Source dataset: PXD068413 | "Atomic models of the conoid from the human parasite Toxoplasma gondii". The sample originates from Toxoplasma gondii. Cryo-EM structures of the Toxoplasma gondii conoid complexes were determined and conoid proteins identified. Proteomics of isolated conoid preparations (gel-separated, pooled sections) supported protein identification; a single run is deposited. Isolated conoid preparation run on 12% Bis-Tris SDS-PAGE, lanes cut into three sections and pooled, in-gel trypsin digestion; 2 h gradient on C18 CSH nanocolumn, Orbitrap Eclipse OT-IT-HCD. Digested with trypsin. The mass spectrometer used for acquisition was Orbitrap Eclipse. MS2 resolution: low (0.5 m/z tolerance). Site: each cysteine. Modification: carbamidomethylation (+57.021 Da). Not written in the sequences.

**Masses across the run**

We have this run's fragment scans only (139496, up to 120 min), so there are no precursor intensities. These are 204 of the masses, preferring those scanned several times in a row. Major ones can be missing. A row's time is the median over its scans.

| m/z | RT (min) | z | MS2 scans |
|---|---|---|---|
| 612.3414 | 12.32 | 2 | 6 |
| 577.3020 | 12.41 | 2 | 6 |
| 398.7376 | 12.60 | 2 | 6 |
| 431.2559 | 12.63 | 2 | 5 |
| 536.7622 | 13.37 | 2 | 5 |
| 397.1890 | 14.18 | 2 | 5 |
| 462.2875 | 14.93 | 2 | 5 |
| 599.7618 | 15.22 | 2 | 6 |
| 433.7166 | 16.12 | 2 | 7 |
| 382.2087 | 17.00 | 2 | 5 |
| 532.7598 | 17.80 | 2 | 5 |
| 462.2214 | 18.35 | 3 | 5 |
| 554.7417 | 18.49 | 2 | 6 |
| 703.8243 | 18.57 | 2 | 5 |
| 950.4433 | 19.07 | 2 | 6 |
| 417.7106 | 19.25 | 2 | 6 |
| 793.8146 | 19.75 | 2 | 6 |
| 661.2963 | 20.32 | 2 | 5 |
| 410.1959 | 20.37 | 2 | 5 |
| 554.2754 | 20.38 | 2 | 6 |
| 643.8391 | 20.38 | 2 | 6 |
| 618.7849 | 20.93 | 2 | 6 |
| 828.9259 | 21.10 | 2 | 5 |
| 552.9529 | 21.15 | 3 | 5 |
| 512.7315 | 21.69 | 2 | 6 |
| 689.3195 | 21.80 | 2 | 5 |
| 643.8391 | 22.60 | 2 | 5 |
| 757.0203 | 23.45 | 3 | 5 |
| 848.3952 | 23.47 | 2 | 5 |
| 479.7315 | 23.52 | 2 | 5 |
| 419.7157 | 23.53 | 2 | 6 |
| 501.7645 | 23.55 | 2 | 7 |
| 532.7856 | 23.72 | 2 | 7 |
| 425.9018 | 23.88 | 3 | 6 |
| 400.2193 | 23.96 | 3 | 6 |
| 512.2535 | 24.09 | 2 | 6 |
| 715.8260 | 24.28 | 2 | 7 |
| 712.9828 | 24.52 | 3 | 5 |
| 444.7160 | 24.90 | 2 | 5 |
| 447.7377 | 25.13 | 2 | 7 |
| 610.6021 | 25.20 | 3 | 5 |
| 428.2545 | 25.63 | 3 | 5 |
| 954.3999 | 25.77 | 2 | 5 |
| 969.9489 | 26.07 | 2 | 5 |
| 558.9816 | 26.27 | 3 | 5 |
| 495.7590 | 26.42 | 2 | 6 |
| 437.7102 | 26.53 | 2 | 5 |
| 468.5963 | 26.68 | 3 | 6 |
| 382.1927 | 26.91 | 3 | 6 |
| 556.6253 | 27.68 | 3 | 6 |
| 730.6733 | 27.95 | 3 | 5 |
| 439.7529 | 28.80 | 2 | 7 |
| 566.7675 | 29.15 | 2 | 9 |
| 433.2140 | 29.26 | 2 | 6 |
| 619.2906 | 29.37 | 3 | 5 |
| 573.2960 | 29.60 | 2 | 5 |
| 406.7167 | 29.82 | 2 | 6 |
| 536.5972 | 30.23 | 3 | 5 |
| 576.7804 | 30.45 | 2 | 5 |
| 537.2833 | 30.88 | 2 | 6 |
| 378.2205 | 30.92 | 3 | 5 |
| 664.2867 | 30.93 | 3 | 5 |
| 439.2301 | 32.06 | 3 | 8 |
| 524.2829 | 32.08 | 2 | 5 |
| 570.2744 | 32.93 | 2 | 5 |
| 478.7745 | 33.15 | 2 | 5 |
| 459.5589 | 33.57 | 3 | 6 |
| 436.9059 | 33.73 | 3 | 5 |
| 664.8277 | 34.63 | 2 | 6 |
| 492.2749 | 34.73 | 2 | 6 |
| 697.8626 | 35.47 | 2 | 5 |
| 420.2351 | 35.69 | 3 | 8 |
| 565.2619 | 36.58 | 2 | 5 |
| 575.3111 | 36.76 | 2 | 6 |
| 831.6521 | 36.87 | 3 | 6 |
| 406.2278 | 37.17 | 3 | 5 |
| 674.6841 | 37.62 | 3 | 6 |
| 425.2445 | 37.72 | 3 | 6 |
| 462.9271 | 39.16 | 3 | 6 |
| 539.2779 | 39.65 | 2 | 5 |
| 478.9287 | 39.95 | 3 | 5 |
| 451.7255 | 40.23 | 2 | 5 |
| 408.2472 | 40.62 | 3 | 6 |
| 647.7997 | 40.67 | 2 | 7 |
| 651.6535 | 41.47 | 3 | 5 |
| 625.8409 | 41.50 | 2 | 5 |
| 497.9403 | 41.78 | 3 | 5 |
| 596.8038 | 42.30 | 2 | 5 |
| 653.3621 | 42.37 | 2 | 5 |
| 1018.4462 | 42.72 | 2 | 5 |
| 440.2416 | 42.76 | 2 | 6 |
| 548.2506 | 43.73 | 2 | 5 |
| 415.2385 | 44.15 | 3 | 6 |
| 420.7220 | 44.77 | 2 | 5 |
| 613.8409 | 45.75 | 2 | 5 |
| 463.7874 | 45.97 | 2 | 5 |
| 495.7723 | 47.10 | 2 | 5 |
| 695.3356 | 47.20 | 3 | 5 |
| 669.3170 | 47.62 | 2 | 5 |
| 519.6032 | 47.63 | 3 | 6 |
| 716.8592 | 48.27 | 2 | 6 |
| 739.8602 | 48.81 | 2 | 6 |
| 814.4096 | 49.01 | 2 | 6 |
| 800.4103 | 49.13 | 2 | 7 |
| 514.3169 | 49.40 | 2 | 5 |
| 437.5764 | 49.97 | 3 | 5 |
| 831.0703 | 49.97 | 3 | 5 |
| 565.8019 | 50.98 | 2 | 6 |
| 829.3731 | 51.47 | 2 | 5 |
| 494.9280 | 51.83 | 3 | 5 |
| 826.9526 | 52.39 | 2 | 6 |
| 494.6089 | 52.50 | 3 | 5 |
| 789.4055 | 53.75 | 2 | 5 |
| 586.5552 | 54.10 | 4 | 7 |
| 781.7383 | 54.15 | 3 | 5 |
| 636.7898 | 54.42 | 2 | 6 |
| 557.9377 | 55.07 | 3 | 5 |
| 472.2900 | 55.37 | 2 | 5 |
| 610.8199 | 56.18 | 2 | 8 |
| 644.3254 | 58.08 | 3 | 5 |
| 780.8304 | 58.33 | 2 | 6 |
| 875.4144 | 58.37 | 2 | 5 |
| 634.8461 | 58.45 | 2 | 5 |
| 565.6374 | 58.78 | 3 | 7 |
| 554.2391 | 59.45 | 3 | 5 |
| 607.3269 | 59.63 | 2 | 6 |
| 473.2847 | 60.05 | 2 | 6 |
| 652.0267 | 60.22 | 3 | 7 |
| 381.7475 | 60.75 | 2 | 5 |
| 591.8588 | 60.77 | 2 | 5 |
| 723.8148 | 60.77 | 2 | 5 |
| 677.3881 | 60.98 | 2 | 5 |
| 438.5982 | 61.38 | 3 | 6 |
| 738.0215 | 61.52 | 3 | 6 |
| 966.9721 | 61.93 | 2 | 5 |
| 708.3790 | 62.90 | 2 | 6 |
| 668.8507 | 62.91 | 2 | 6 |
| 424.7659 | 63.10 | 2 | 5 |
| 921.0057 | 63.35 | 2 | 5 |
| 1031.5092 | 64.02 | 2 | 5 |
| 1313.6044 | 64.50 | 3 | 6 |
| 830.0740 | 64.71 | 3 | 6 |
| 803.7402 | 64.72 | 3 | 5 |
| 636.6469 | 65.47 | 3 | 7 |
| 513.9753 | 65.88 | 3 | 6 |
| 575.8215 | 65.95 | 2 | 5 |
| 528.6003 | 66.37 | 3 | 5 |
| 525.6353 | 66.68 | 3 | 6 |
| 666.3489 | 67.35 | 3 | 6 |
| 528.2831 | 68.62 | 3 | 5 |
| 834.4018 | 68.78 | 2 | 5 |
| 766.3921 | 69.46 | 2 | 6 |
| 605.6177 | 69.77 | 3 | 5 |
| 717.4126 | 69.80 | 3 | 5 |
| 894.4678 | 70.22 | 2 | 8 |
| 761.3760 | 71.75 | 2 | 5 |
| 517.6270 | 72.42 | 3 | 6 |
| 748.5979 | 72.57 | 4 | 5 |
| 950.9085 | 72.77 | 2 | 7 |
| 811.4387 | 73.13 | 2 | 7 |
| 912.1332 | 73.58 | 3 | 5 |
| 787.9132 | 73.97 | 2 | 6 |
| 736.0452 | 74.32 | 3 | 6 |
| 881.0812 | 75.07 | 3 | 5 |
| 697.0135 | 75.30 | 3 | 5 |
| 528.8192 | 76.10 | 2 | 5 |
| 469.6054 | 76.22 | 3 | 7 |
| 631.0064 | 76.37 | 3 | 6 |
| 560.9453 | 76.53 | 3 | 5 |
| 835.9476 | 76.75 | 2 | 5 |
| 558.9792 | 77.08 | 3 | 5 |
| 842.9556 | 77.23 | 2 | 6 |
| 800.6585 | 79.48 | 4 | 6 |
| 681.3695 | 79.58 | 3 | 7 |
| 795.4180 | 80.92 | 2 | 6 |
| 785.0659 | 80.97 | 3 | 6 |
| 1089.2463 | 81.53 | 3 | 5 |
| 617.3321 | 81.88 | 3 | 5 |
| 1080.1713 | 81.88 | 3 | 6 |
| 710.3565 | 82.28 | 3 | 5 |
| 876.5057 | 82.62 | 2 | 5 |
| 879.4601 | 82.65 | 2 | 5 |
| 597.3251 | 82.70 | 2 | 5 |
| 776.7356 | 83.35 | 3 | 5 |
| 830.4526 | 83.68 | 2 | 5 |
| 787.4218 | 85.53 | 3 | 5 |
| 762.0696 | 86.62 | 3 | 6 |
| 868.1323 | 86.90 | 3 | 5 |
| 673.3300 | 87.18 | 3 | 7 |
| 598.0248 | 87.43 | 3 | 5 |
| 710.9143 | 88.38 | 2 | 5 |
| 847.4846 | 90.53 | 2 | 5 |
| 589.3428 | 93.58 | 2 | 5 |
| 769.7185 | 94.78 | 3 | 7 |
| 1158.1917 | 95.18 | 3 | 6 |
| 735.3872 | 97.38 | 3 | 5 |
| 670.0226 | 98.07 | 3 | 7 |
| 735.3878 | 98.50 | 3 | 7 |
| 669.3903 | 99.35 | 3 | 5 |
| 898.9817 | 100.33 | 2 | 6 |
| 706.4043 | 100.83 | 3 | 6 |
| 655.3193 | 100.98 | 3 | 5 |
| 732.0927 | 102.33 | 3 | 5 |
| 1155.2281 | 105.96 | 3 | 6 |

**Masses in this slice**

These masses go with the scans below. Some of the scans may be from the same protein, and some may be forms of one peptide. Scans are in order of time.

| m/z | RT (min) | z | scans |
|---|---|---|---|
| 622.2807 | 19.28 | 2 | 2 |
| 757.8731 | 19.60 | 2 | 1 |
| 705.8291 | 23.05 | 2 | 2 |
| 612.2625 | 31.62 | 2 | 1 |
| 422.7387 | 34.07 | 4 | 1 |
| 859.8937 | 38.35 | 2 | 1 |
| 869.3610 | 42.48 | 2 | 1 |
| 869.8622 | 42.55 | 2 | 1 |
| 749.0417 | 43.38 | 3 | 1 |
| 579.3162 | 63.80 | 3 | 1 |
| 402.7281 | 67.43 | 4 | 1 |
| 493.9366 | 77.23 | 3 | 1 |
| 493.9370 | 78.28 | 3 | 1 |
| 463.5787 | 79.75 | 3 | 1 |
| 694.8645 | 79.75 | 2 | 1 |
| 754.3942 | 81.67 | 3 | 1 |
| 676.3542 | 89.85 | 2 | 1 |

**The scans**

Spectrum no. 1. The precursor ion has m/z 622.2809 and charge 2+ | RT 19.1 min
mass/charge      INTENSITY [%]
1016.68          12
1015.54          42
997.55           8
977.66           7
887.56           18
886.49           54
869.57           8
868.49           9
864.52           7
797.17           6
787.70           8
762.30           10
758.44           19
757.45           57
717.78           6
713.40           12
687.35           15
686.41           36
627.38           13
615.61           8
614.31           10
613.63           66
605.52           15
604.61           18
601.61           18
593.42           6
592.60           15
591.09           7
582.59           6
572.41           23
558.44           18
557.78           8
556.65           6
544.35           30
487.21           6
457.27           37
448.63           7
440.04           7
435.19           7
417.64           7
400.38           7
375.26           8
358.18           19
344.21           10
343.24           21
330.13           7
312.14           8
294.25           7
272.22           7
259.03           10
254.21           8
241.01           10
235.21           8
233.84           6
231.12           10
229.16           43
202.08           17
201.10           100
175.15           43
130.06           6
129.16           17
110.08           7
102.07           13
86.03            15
Proposed peptides:
1. DLEEANDNPAR (99%)
Protein: Uncharacterized protein (TGME49_200330, A0A125YJ55)
Ions assigned:
- 201.10: a2
- 613.63: parent-H2O++
- 757.45: y7
- 886.49: y8
- 229.16: b2
- 175.15: y1
- 1015.54: y9
- 457.27: y4
- 686.41: y6
- 572.41: y5
- 343.24: y3
- 758.44: y7 iso1
- 358.18: b3
- 887.56: y8 iso1
- 558.44: b5
- 86.03: imm. L/I
- 687.35: y6 iso1
- 1016.68: y9 iso1
- 868.49: y8-H2O
- 997.55: y9-H2O
- 330.13: a3
- 487.21: b4

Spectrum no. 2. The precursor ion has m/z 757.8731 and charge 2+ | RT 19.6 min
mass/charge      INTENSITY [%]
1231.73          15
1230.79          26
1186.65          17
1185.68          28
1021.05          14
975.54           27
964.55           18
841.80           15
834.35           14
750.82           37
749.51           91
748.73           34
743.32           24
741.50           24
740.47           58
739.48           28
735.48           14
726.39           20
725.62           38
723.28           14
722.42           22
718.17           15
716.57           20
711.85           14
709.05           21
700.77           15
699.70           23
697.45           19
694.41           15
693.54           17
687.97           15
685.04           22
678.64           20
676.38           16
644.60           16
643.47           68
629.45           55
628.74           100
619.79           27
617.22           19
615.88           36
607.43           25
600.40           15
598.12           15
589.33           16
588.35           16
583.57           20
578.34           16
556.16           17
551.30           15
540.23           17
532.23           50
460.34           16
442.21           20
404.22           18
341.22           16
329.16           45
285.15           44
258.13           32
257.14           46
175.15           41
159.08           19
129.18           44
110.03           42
Proposed peptides:
1. HFHEIEDKFGQK (90%)
Protein: Uncharacterized protein (TGME49_200330, A0A125YJ55)
Ions assigned:
- 257.14: a2
- 129.18: y1-H2O
- 285.15: b2
- 615.88: y10++
- 748.73: parent-H2O++
- 1230.79: y10
- 607.43: y5
- 722.42: y6
- 685.04: b11++
- 404.22: b3-H2O
- 964.55: y8
- 1231.73: y10 iso1
- 551.30: b4

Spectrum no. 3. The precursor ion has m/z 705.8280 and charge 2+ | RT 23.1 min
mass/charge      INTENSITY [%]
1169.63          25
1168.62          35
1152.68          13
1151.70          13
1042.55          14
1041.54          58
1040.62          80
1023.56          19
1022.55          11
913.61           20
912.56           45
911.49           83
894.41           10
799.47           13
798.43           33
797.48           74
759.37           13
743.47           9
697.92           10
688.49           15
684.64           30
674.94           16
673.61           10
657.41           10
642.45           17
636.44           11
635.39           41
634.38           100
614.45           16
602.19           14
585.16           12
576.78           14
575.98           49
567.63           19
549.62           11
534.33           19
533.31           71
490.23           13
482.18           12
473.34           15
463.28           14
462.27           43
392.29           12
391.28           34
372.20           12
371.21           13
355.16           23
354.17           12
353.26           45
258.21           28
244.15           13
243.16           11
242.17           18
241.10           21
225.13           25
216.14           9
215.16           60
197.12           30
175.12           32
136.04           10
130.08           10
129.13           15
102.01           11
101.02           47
Proposed peptides:
1. ELQENYTAASER (99%)
Protein: Uncharacterized protein (TGME49_200330, A0A125YJ55)
Ions assigned:
- 634.38: y6
- 911.49: y8
- 1040.62: y9
- 797.48: y7
- 533.31: y5
- 215.16: a2
- 1041.54: y9 iso1
- 912.56: y8 iso1
- 353.26: b3-H2O
- 462.27: y4
- 635.39: y6 iso1
- 1168.62: y10
- 391.28: y3
- 798.43: y7 iso1
- 175.12: y1
- 225.13: b2-H2O
- 1169.63: y10 iso1
- 534.33: y5 iso1
- 614.45: b5
- 463.28: y4 iso1
- 759.37: b6-H2O
- 371.21: b3
- 392.29: y3 iso1
- 1022.55: y9-H2O
- 243.16: b2
- 136.04: imm. Y

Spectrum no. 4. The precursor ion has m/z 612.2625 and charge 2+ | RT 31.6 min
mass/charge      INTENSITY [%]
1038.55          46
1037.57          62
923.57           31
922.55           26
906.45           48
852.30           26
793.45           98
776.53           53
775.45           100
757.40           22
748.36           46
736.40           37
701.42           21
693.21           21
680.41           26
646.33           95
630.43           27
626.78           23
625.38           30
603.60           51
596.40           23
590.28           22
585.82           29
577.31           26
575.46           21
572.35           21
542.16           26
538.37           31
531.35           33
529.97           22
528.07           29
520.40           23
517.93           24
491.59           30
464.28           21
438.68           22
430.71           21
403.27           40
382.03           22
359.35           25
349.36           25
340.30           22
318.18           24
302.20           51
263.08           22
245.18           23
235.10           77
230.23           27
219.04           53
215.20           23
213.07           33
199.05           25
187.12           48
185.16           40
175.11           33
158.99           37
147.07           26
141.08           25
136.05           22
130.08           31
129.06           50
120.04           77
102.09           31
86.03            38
Proposed peptides:
1. GEDFEDENIR (99%)
Protein: Bifunctional protein FolC subfamily protein (TGME49_271350, S8F4S9)
Ions assigned:
- 775.45: y6
- 646.33: y5
- 120.04: imm. F
- 1037.57: y8
- 776.53: y6 iso1
- 603.60: parent-H2O++
- 302.20: b3
- 187.12: b2
- 1038.55: y8 iso1
- 86.03: imm. L/I
- 158.99: a2
- 531.35: y4
- 175.11: y1
- 922.55: y7
- 757.40: y6-H2O
- 693.21: b6

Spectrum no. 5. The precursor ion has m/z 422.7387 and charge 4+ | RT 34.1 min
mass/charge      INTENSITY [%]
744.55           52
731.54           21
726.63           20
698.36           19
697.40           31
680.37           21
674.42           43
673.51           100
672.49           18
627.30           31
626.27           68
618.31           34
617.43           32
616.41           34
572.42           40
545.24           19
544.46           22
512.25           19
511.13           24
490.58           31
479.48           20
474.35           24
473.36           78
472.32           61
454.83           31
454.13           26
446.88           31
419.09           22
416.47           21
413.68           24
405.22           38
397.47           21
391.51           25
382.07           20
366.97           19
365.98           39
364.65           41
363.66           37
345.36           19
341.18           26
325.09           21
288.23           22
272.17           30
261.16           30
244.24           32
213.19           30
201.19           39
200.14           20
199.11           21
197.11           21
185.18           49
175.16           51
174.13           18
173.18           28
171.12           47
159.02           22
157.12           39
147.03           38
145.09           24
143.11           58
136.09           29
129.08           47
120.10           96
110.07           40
Proposed peptides: no reliable match

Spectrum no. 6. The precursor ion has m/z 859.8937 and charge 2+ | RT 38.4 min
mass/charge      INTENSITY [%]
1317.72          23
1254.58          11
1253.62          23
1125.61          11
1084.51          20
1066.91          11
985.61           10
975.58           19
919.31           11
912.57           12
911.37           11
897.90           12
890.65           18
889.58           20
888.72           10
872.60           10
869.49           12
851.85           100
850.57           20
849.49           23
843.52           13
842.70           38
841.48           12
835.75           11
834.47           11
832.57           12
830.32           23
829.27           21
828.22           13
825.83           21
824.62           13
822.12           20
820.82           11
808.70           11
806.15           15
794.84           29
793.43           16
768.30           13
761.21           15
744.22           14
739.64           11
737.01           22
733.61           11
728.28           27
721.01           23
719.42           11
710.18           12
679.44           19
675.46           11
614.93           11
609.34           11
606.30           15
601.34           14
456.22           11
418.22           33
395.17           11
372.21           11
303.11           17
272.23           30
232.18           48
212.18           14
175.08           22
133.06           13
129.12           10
Proposed peptides:
1. AACVGADVM(ox)EVQAEPR (90%)
Protein: Bifunctional protein FolC subfamily protein (TGME49_271350, S8F4S9)
Ions assigned:
- 851.85: parent-NH3++
- 272.23: y2
- 1317.72: y12
- 175.08: y1
- 975.58: y8
- 303.11: b3
- 744.22: b8
- 828.22: y7
- 824.62: y15++

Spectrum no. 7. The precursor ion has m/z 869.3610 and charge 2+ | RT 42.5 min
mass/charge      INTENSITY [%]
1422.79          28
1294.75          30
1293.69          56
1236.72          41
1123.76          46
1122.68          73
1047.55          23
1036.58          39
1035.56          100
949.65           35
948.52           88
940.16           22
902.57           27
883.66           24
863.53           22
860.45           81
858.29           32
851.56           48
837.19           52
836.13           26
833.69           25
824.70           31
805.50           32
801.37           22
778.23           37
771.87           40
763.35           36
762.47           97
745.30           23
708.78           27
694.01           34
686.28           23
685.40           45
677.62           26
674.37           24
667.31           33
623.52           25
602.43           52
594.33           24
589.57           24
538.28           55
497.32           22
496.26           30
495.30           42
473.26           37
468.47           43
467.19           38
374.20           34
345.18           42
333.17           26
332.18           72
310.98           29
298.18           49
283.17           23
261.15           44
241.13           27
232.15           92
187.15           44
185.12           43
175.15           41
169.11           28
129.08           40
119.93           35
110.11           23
Proposed peptides:
1. EGEEGNSSWCEQLGR (99%)
Protein: Uncharacterized protein (TGME49_200330, A0A125YJ55)
Ions assigned:
- 1035.56: y8
- 762.47: y6
- 232.15: y2
- 948.52: y7
- 860.45: parent-H2O++
- 1122.68: y9
- 1293.69: y11
- 602.43: y5
- 298.18: b3-H2O
- 1123.76: y9 iso1
- 187.15: b2
- 345.18: y3
- 175.15: y1
- 1236.72: y10
- 1036.58: y8 iso1
- 473.26: y4
- 763.35: y6 iso1
- 949.65: y7 iso1
- 1294.75: y11 iso1
- 1422.79: y12
- 169.11: b2-H2O

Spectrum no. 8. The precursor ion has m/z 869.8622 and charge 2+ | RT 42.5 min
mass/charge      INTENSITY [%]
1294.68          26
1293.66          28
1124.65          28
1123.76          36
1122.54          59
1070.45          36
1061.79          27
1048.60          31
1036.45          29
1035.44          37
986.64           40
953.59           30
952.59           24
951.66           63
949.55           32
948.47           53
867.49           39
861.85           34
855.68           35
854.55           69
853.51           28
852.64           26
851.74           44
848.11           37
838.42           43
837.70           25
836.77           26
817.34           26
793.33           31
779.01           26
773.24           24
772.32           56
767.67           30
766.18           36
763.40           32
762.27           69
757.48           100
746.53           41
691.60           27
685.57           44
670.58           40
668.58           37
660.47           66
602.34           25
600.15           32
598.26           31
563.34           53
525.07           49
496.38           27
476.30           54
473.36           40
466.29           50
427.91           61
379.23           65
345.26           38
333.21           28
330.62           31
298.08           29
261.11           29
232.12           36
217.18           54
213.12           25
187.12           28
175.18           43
Proposed peptides:
1. EGEEGNSSWCEQLGR picked at isotope +1 (99%)
Protein: Uncharacterized protein (TGME49_200330, A0A125YJ55)
Ions assigned:
- 762.27: y6
- 1122.54: y9
- 772.32: b8-H2O
- 948.47: y7
- 175.18: y1
- 473.36: y4
- 345.26: y3
- 1035.44: y8
- 232.12: y2
- 949.55: y7 iso1
- 763.40: y6 iso1
- 598.26: b6-H2O
- 1036.45: y8 iso1
- 298.08: b3-H2O
- 1293.66: y11
- 187.12: b2
- 1294.68: y11 iso1
- 602.34: y5

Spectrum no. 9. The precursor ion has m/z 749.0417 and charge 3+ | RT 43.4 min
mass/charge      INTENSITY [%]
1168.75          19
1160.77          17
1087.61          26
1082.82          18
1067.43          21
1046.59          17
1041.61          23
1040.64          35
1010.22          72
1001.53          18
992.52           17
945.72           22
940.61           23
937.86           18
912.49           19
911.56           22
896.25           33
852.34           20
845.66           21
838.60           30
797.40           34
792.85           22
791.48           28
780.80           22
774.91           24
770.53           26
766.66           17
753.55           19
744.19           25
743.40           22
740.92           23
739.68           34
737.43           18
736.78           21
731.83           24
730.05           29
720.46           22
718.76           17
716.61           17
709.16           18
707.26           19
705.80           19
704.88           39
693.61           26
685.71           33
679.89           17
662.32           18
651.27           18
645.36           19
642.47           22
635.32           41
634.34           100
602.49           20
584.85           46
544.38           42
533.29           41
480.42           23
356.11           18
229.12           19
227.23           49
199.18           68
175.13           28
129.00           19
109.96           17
Relative to scan 3, this peptide measures about 834.46 Da heavier. The peaks in common include that scan's y1, y5, y6, y7, y8 and y9.
Proposed peptides:
1. LLEVDHKELQENYTAASER (99%)
Protein: Uncharacterized protein (TGME49_200330, A0A125YJ55)
Ions assigned:
- 634.34: y6
- 1010.22: y17++
- 199.18: a2
- 227.23: b2
- 584.85: y10++
- 635.32: y6 iso1
- 533.29: y5
- 1040.64: y9
- 797.40: y7
- 896.25: y15++
- 838.60: y14++
- 175.13: y1
- 1041.61: y9 iso1
- 945.72: y16++
- 911.56: y8
- 743.40: parent-H2O+++
- 707.26: b6
- 356.11: b3
- 109.96: imm. H

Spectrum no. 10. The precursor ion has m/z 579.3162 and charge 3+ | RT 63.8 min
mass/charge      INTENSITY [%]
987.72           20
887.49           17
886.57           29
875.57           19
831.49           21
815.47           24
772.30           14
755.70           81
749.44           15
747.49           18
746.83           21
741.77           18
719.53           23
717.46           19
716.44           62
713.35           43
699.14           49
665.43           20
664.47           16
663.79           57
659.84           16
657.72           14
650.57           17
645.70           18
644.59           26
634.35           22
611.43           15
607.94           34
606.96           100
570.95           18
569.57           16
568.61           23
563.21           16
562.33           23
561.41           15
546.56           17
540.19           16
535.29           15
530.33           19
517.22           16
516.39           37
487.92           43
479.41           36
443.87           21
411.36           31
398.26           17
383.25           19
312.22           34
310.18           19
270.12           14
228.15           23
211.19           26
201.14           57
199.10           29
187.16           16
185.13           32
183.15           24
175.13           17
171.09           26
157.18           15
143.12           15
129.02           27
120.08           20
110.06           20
Proposed peptides:
1. TPLVLGPTAAVHPCFR (99%)
Protein: Bifunctional protein FolC subfamily protein (TGME49_271350, S8F4S9)
Ions assigned:
- 606.96: y11++
- 716.44: y5
- 663.79: y12++
- 699.14: b14-H2O++
- 713.35: y13++
- 479.41: y8++
- 312.22: b3
- 411.36: b4
- 886.57: y7
- 199.10: b2
- 171.09: a2
- 815.47: y6
- 562.33: y4-NH3
- 443.87: y7++
- 120.08: imm. F
- 110.06: imm. H
- 717.46: y5 iso1
- 887.49: y7 iso1
- 175.13: y1
- 157.18: y1-H2O

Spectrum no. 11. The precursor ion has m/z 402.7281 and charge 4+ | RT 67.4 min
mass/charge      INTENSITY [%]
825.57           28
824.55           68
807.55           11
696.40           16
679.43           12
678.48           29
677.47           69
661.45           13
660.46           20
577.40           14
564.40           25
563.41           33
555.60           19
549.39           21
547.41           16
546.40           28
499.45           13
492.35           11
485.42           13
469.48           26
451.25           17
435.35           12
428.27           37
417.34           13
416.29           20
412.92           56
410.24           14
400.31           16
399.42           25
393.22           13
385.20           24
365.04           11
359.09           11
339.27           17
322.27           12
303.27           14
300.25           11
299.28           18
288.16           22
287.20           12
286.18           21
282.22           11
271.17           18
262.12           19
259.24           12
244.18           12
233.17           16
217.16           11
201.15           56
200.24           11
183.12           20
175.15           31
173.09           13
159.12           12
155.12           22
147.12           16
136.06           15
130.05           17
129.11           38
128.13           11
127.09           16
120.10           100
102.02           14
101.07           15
Proposed peptides:
1. KVAEAGDIFNFLRK (98%)
Protein: Uncharacterized protein (TGME49_200330, A0A125YJ55)
Ions assigned:
- 120.10: imm. F
- 677.47: y5
- 824.55: y6
- 412.92: y6++
- 129.11: y1-H2O
- 428.27: b4
- 563.41: y4
- 678.48: y5 iso1
- 825.57: y6 iso1
- 546.40: y4-NH3 or y9-H2O++
- 469.48: y7++
- 286.18: y2-NH3
- 660.46: y5-NH3
- 416.29: y3
- 555.60: y9++
- 299.28: b3
- 339.27: y5++
- 147.12: y1
- 303.27: y2
- 410.24: b4-H2O
- 200.24: a2
- 282.22: b3-NH3 or y4++

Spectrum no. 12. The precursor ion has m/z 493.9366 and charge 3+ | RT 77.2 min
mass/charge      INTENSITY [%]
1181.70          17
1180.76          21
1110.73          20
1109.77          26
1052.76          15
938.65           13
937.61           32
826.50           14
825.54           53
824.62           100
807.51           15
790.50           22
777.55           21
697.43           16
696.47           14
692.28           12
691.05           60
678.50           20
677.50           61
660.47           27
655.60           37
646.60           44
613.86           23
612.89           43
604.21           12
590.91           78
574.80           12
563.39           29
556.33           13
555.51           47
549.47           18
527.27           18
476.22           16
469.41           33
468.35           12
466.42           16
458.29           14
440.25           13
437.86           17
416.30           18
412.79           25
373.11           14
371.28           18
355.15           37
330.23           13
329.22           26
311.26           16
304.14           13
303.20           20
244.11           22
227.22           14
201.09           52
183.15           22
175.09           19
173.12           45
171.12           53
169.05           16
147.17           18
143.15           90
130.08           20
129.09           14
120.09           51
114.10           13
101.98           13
Against scan 11, the neutral mass is about 128.10 Da lighter. The peaks in common include scan 11's y2, y3, y4, y5, y6, y6++, y7++ and y9++. Shifted by that mass: scan 11's b3 to 171.12 (b2 here).
Proposed peptides:
1. VAEAGDIFNFLRK (99%)
Protein: Uncharacterized protein (TGME49_200330, A0A125YJ55)
Ions assigned:
- 824.62: y6
- 143.15: a2
- 590.91: y10++
- 677.50: y5
- 691.05: y12++
- 171.12: b2
- 825.54: y6 iso1
- 120.09: imm. F
- 555.51: y9++
- 655.60: y11++
- 469.41: y7++
- 937.61: y7
- 563.39: y4
- 660.47: y5-NH3
- 1109.77: y9
- 412.79: y6++
- 1180.76: y10
- 678.50: y5 iso1
- 1110.73: y9 iso1
- 303.20: y2
- 147.17: y1
- 527.27: y8++
- 416.30: y3
- 371.28: b4
- 1181.70: y10 iso1
- 807.51: y6-NH3
- 1052.76: y8
- 938.65: y7 iso1

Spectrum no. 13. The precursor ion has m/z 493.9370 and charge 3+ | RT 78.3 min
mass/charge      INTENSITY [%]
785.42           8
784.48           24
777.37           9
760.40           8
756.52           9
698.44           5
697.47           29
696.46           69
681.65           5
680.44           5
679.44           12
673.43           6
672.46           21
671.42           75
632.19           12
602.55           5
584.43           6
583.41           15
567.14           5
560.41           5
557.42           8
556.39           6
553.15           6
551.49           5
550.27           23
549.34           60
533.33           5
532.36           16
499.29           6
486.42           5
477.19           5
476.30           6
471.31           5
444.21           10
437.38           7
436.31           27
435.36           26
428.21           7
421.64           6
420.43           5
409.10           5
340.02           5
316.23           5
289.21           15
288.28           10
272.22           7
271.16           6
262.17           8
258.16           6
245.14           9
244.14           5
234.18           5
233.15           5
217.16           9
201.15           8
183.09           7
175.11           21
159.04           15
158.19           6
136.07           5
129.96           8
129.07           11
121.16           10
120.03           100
Against scan 11, this peptide measures about 128.09 Da lighter. Moved by the same mass: scan 11's y2 to 175.11 (y1 here), y3 to 288.28 (y2 here), y4 to 435.36 (y3 here), y5 to 549.34 (y4 here), y6 to 696.46 (y5 here).
Proposed peptides:
1. KVAEAGDIFNFLR (99%)
Protein: Uncharacterized protein (TGME49_200330, A0A125YJ55)
Ions assigned:
- 120.03: imm. F
- 671.42: b7
- 696.46: y5
- 549.34: y4
- 697.47: y5 iso1
- 435.36: y3
- 784.48: b8
- 550.27: y4 iso1
- 672.46: b7 iso1
- 175.11: y1
- 532.36: y4-NH3
- 679.44: y5-NH3
- 288.28: y2
- 785.42: b8 iso1
- 556.39: b6
- 158.19: y1-NH3
- 499.29: b5
- 533.33: y4-NH3 iso1
- 680.44: y5-NH3 iso1

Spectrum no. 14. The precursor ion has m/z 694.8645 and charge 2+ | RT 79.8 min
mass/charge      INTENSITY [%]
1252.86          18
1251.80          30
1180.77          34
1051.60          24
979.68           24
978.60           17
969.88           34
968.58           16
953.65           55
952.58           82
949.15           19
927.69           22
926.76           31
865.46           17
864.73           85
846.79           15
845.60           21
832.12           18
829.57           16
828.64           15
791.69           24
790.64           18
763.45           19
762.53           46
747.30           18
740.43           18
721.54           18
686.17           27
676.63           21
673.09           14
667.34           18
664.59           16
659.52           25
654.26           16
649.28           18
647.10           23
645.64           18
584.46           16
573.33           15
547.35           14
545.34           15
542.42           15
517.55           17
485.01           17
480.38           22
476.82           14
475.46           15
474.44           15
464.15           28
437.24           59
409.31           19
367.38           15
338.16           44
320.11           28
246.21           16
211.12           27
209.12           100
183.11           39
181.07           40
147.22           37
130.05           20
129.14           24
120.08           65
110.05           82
Proposed peptides:
1. HAEVPDIFSFVK (99%)
Protein: Uncharacterized protein (TGME49_200330, A0A125YJ55)
Ions assigned:
- 209.12: b2
- 952.58: y8
- 120.08: imm. F
- 437.24: b4
- 953.65: y8 iso1
- 762.53: b7
- 338.16: b3
- 181.07: a2
- 147.22: y1
- 1180.77: y10
- 1251.80: y11
- 320.11: b3-H2O
- 686.17: parent-H2O++
- 129.14: y1-H2O
- 1051.60: y9
- 480.38: y4
- 409.31: a4
- 763.45: b7 iso1
- 740.43: y6
- 1252.86: y11 iso1
- 649.28: b6
- 978.60: b9-H2O
- 246.21: y2
- 968.58: a9
- 476.82: y8++

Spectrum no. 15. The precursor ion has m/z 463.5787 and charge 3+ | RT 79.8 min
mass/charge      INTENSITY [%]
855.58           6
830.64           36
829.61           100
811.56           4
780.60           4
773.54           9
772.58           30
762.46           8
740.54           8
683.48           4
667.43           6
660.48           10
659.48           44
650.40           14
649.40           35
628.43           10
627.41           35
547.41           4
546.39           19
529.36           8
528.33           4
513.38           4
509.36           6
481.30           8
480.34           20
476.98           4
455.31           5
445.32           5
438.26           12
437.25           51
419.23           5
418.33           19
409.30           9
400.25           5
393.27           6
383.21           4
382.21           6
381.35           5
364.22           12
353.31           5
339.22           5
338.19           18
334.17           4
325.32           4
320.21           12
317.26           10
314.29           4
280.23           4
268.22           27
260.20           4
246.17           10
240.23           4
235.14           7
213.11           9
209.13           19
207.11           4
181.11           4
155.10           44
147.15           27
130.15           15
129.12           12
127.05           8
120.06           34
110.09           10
Same neutral mass as scan 14, at another charge and at about the same time. Shared peaks include that scan's b4, b6, b7, y1, y2, y4, y6 and y8++.
Proposed peptides:
1. HAEVPDIFSFVK (99%)
Protein: Uncharacterized protein (TGME49_200330, A0A125YJ55)
Ions assigned:
- 437.25: b4
- 649.40: b6
- 627.41: y5
- 120.06: imm. F
- 147.15: y1
- 480.34: y4
- 209.13: b2
- 338.19: b3
- 130.15: y1-NH3
- 650.40: b6 iso1
- 320.21: b3-H2O
- 438.26: b4 iso1
- 129.12: y1-H2O
- 628.43: y5 iso1
- 246.17: y2
- 110.09: imm. H
- 409.30: a4
- 740.54: y6
- 762.46: b7
- 481.30: y4 iso1
- 855.58: y7
- 393.27: y3
- 455.31: b8++
- 476.98: y8++
- 325.32: b6++
- 314.29: y5++
- 181.11: a2

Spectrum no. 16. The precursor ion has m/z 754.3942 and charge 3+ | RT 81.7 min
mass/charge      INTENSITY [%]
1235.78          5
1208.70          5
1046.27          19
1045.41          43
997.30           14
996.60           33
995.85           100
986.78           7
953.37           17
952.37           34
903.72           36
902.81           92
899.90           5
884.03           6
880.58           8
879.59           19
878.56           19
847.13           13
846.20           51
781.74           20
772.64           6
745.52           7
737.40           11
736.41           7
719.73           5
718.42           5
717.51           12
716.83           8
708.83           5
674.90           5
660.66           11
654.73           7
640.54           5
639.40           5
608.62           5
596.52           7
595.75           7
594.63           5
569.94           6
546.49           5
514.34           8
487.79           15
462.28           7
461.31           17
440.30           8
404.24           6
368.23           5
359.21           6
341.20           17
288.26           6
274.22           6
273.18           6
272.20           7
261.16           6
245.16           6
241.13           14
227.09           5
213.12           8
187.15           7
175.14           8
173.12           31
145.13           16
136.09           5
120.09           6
Proposed peptides:
1. TAVSVLEELETDNRVTSELR (99%)
Protein: Bifunctional protein FolC subfamily protein (TGME49_271350, S8F4S9)
Ions assigned:
- 995.85: y17++
- 902.81: y15++
- 846.20: y14++
- 1045.41: y18++
- 952.37: y16++
- 173.12: b2
- 781.74: y13++
- 879.59: b16++
- 341.20: b4-H2O
- 145.13: a2
- 487.79: y8++
- 660.66: y11++
- 440.30: b5-H2O
- 716.83: y12++
- 175.14: y1
- 595.75: y10++
- 272.20: b3
- 359.21: b4
- 288.26: y2

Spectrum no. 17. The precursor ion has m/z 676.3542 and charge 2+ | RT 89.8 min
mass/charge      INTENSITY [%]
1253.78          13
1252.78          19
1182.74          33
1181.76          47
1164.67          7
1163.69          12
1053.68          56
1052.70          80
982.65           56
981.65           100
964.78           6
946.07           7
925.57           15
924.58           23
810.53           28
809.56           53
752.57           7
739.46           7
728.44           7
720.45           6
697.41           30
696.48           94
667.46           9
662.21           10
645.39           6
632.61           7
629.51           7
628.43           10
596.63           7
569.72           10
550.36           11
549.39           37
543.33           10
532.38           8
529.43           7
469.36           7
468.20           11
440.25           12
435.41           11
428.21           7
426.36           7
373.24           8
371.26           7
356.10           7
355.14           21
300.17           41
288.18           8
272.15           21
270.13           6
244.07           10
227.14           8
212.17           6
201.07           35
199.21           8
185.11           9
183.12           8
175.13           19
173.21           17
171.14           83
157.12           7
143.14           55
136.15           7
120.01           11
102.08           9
Compared with scan 12, this peptide measures about 128.09 Da lighter. The peaks in common include that scan's b2 and b4. Shifted by that mass: scan 12's y2 to 175.13 (y1 here), y3 to 288.18 (y2 here), y4 to 435.41 (y3 here), y5 to 549.39 (y4 here), y6 to 696.48 (y5 here).
Proposed peptides:
1. VAEAGDIFNFLR (99%)
Protein: Uncharacterized protein (TGME49_200330, A0A125YJ55)
Ions assigned:
- 981.65: y8
- 696.48: y5
- 171.14: b2
- 1052.70: y9
- 982.65: y8 iso1
- 1053.68: y9 iso1
- 143.14: a2
- 809.56: y6
- 1181.76: y10
- 300.17: b3
- 549.39: y4
- 1182.74: y10 iso1
- 697.41: y5 iso1
- 810.53: y6 iso1
- 924.58: y7
- 272.15: a3
- 175.13: y1
- 1252.78: y11
- 925.57: y7 iso1
- 1253.78: y11 iso1
- 1163.69: y10-H2O
- 550.36: y4 iso1
- 120.01: imm. F
- 435.41: y3
- 543.33: b6
- 628.43: a7
- 667.46: parent-H2O++
- 288.18: y2
- 532.38: y4-NH3
- 157.12: y1-H2O
- 371.26: b4
- 428.21: b5
- 270.13: y2-H2O

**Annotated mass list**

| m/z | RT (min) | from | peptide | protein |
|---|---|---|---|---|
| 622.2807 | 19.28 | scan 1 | DLEEANDNPAR | Uncharacterized protein (A0A125YJ55) |
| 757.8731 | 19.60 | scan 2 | HFHEIEDKFGQK | Uncharacterized protein (A0A125YJ55) |
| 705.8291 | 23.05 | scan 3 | ELQENYTAASER | Uncharacterized protein (A0A125YJ55) |
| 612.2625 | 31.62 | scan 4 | GEDFEDENIR | Bifunctional protein FolC subfamily protein (S8F4S9) |
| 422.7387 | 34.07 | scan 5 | unassigned | - |
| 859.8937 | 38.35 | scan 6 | AACVGADVM(ox)EVQAEPR | Bifunctional protein FolC subfamily protein (S8F4S9) |
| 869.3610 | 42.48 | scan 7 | EGEEGNSSWCEQLGR | Uncharacterized protein (A0A125YJ55) |
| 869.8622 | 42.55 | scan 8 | EGEEGNSSWCEQLGR picked at isotope +1 | Uncharacterized protein (A0A125YJ55) |
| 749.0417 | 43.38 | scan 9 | LLEVDHKELQENYTAASER | Uncharacterized protein (A0A125YJ55) |
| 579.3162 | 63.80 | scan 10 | TPLVLGPTAAVHPCFR | Bifunctional protein FolC subfamily protein (S8F4S9) |
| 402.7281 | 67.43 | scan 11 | KVAEAGDIFNFLRK | Uncharacterized protein (A0A125YJ55) |
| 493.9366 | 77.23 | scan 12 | VAEAGDIFNFLRK | Uncharacterized protein (A0A125YJ55) |
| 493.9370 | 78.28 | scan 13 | KVAEAGDIFNFLR | Uncharacterized protein (A0A125YJ55) |
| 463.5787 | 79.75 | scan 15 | HAEVPDIFSFVK | Uncharacterized protein (A0A125YJ55) |
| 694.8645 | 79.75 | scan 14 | HAEVPDIFSFVK | Uncharacterized protein (A0A125YJ55) |
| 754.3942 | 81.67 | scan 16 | TAVSVLEELETDNRVTSELR | Bifunctional protein FolC subfamily protein (S8F4S9) |
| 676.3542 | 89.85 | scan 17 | VAEAGDIFNFLR | Uncharacterized protein (A0A125YJ55) |

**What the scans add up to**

- Scans 1, 2, 3, 7, 8, 9, 11, 12, 13, 14, 15 and 17: 10 peptides of Uncharacterized protein (TGME49_200330, A0A125YJ55). These scans cover residues 298-308, 340-351, 357-370, 436-447, 535-553 and 566-580 of its 589 residues.
- Scans 4, 6, 10 and 16: 4 peptides of Bifunctional protein FolC subfamily protein (TGME49_271350, S8F4S9). These scans cover residues 195-210, 213-238 and 411-430 of its 553 residues.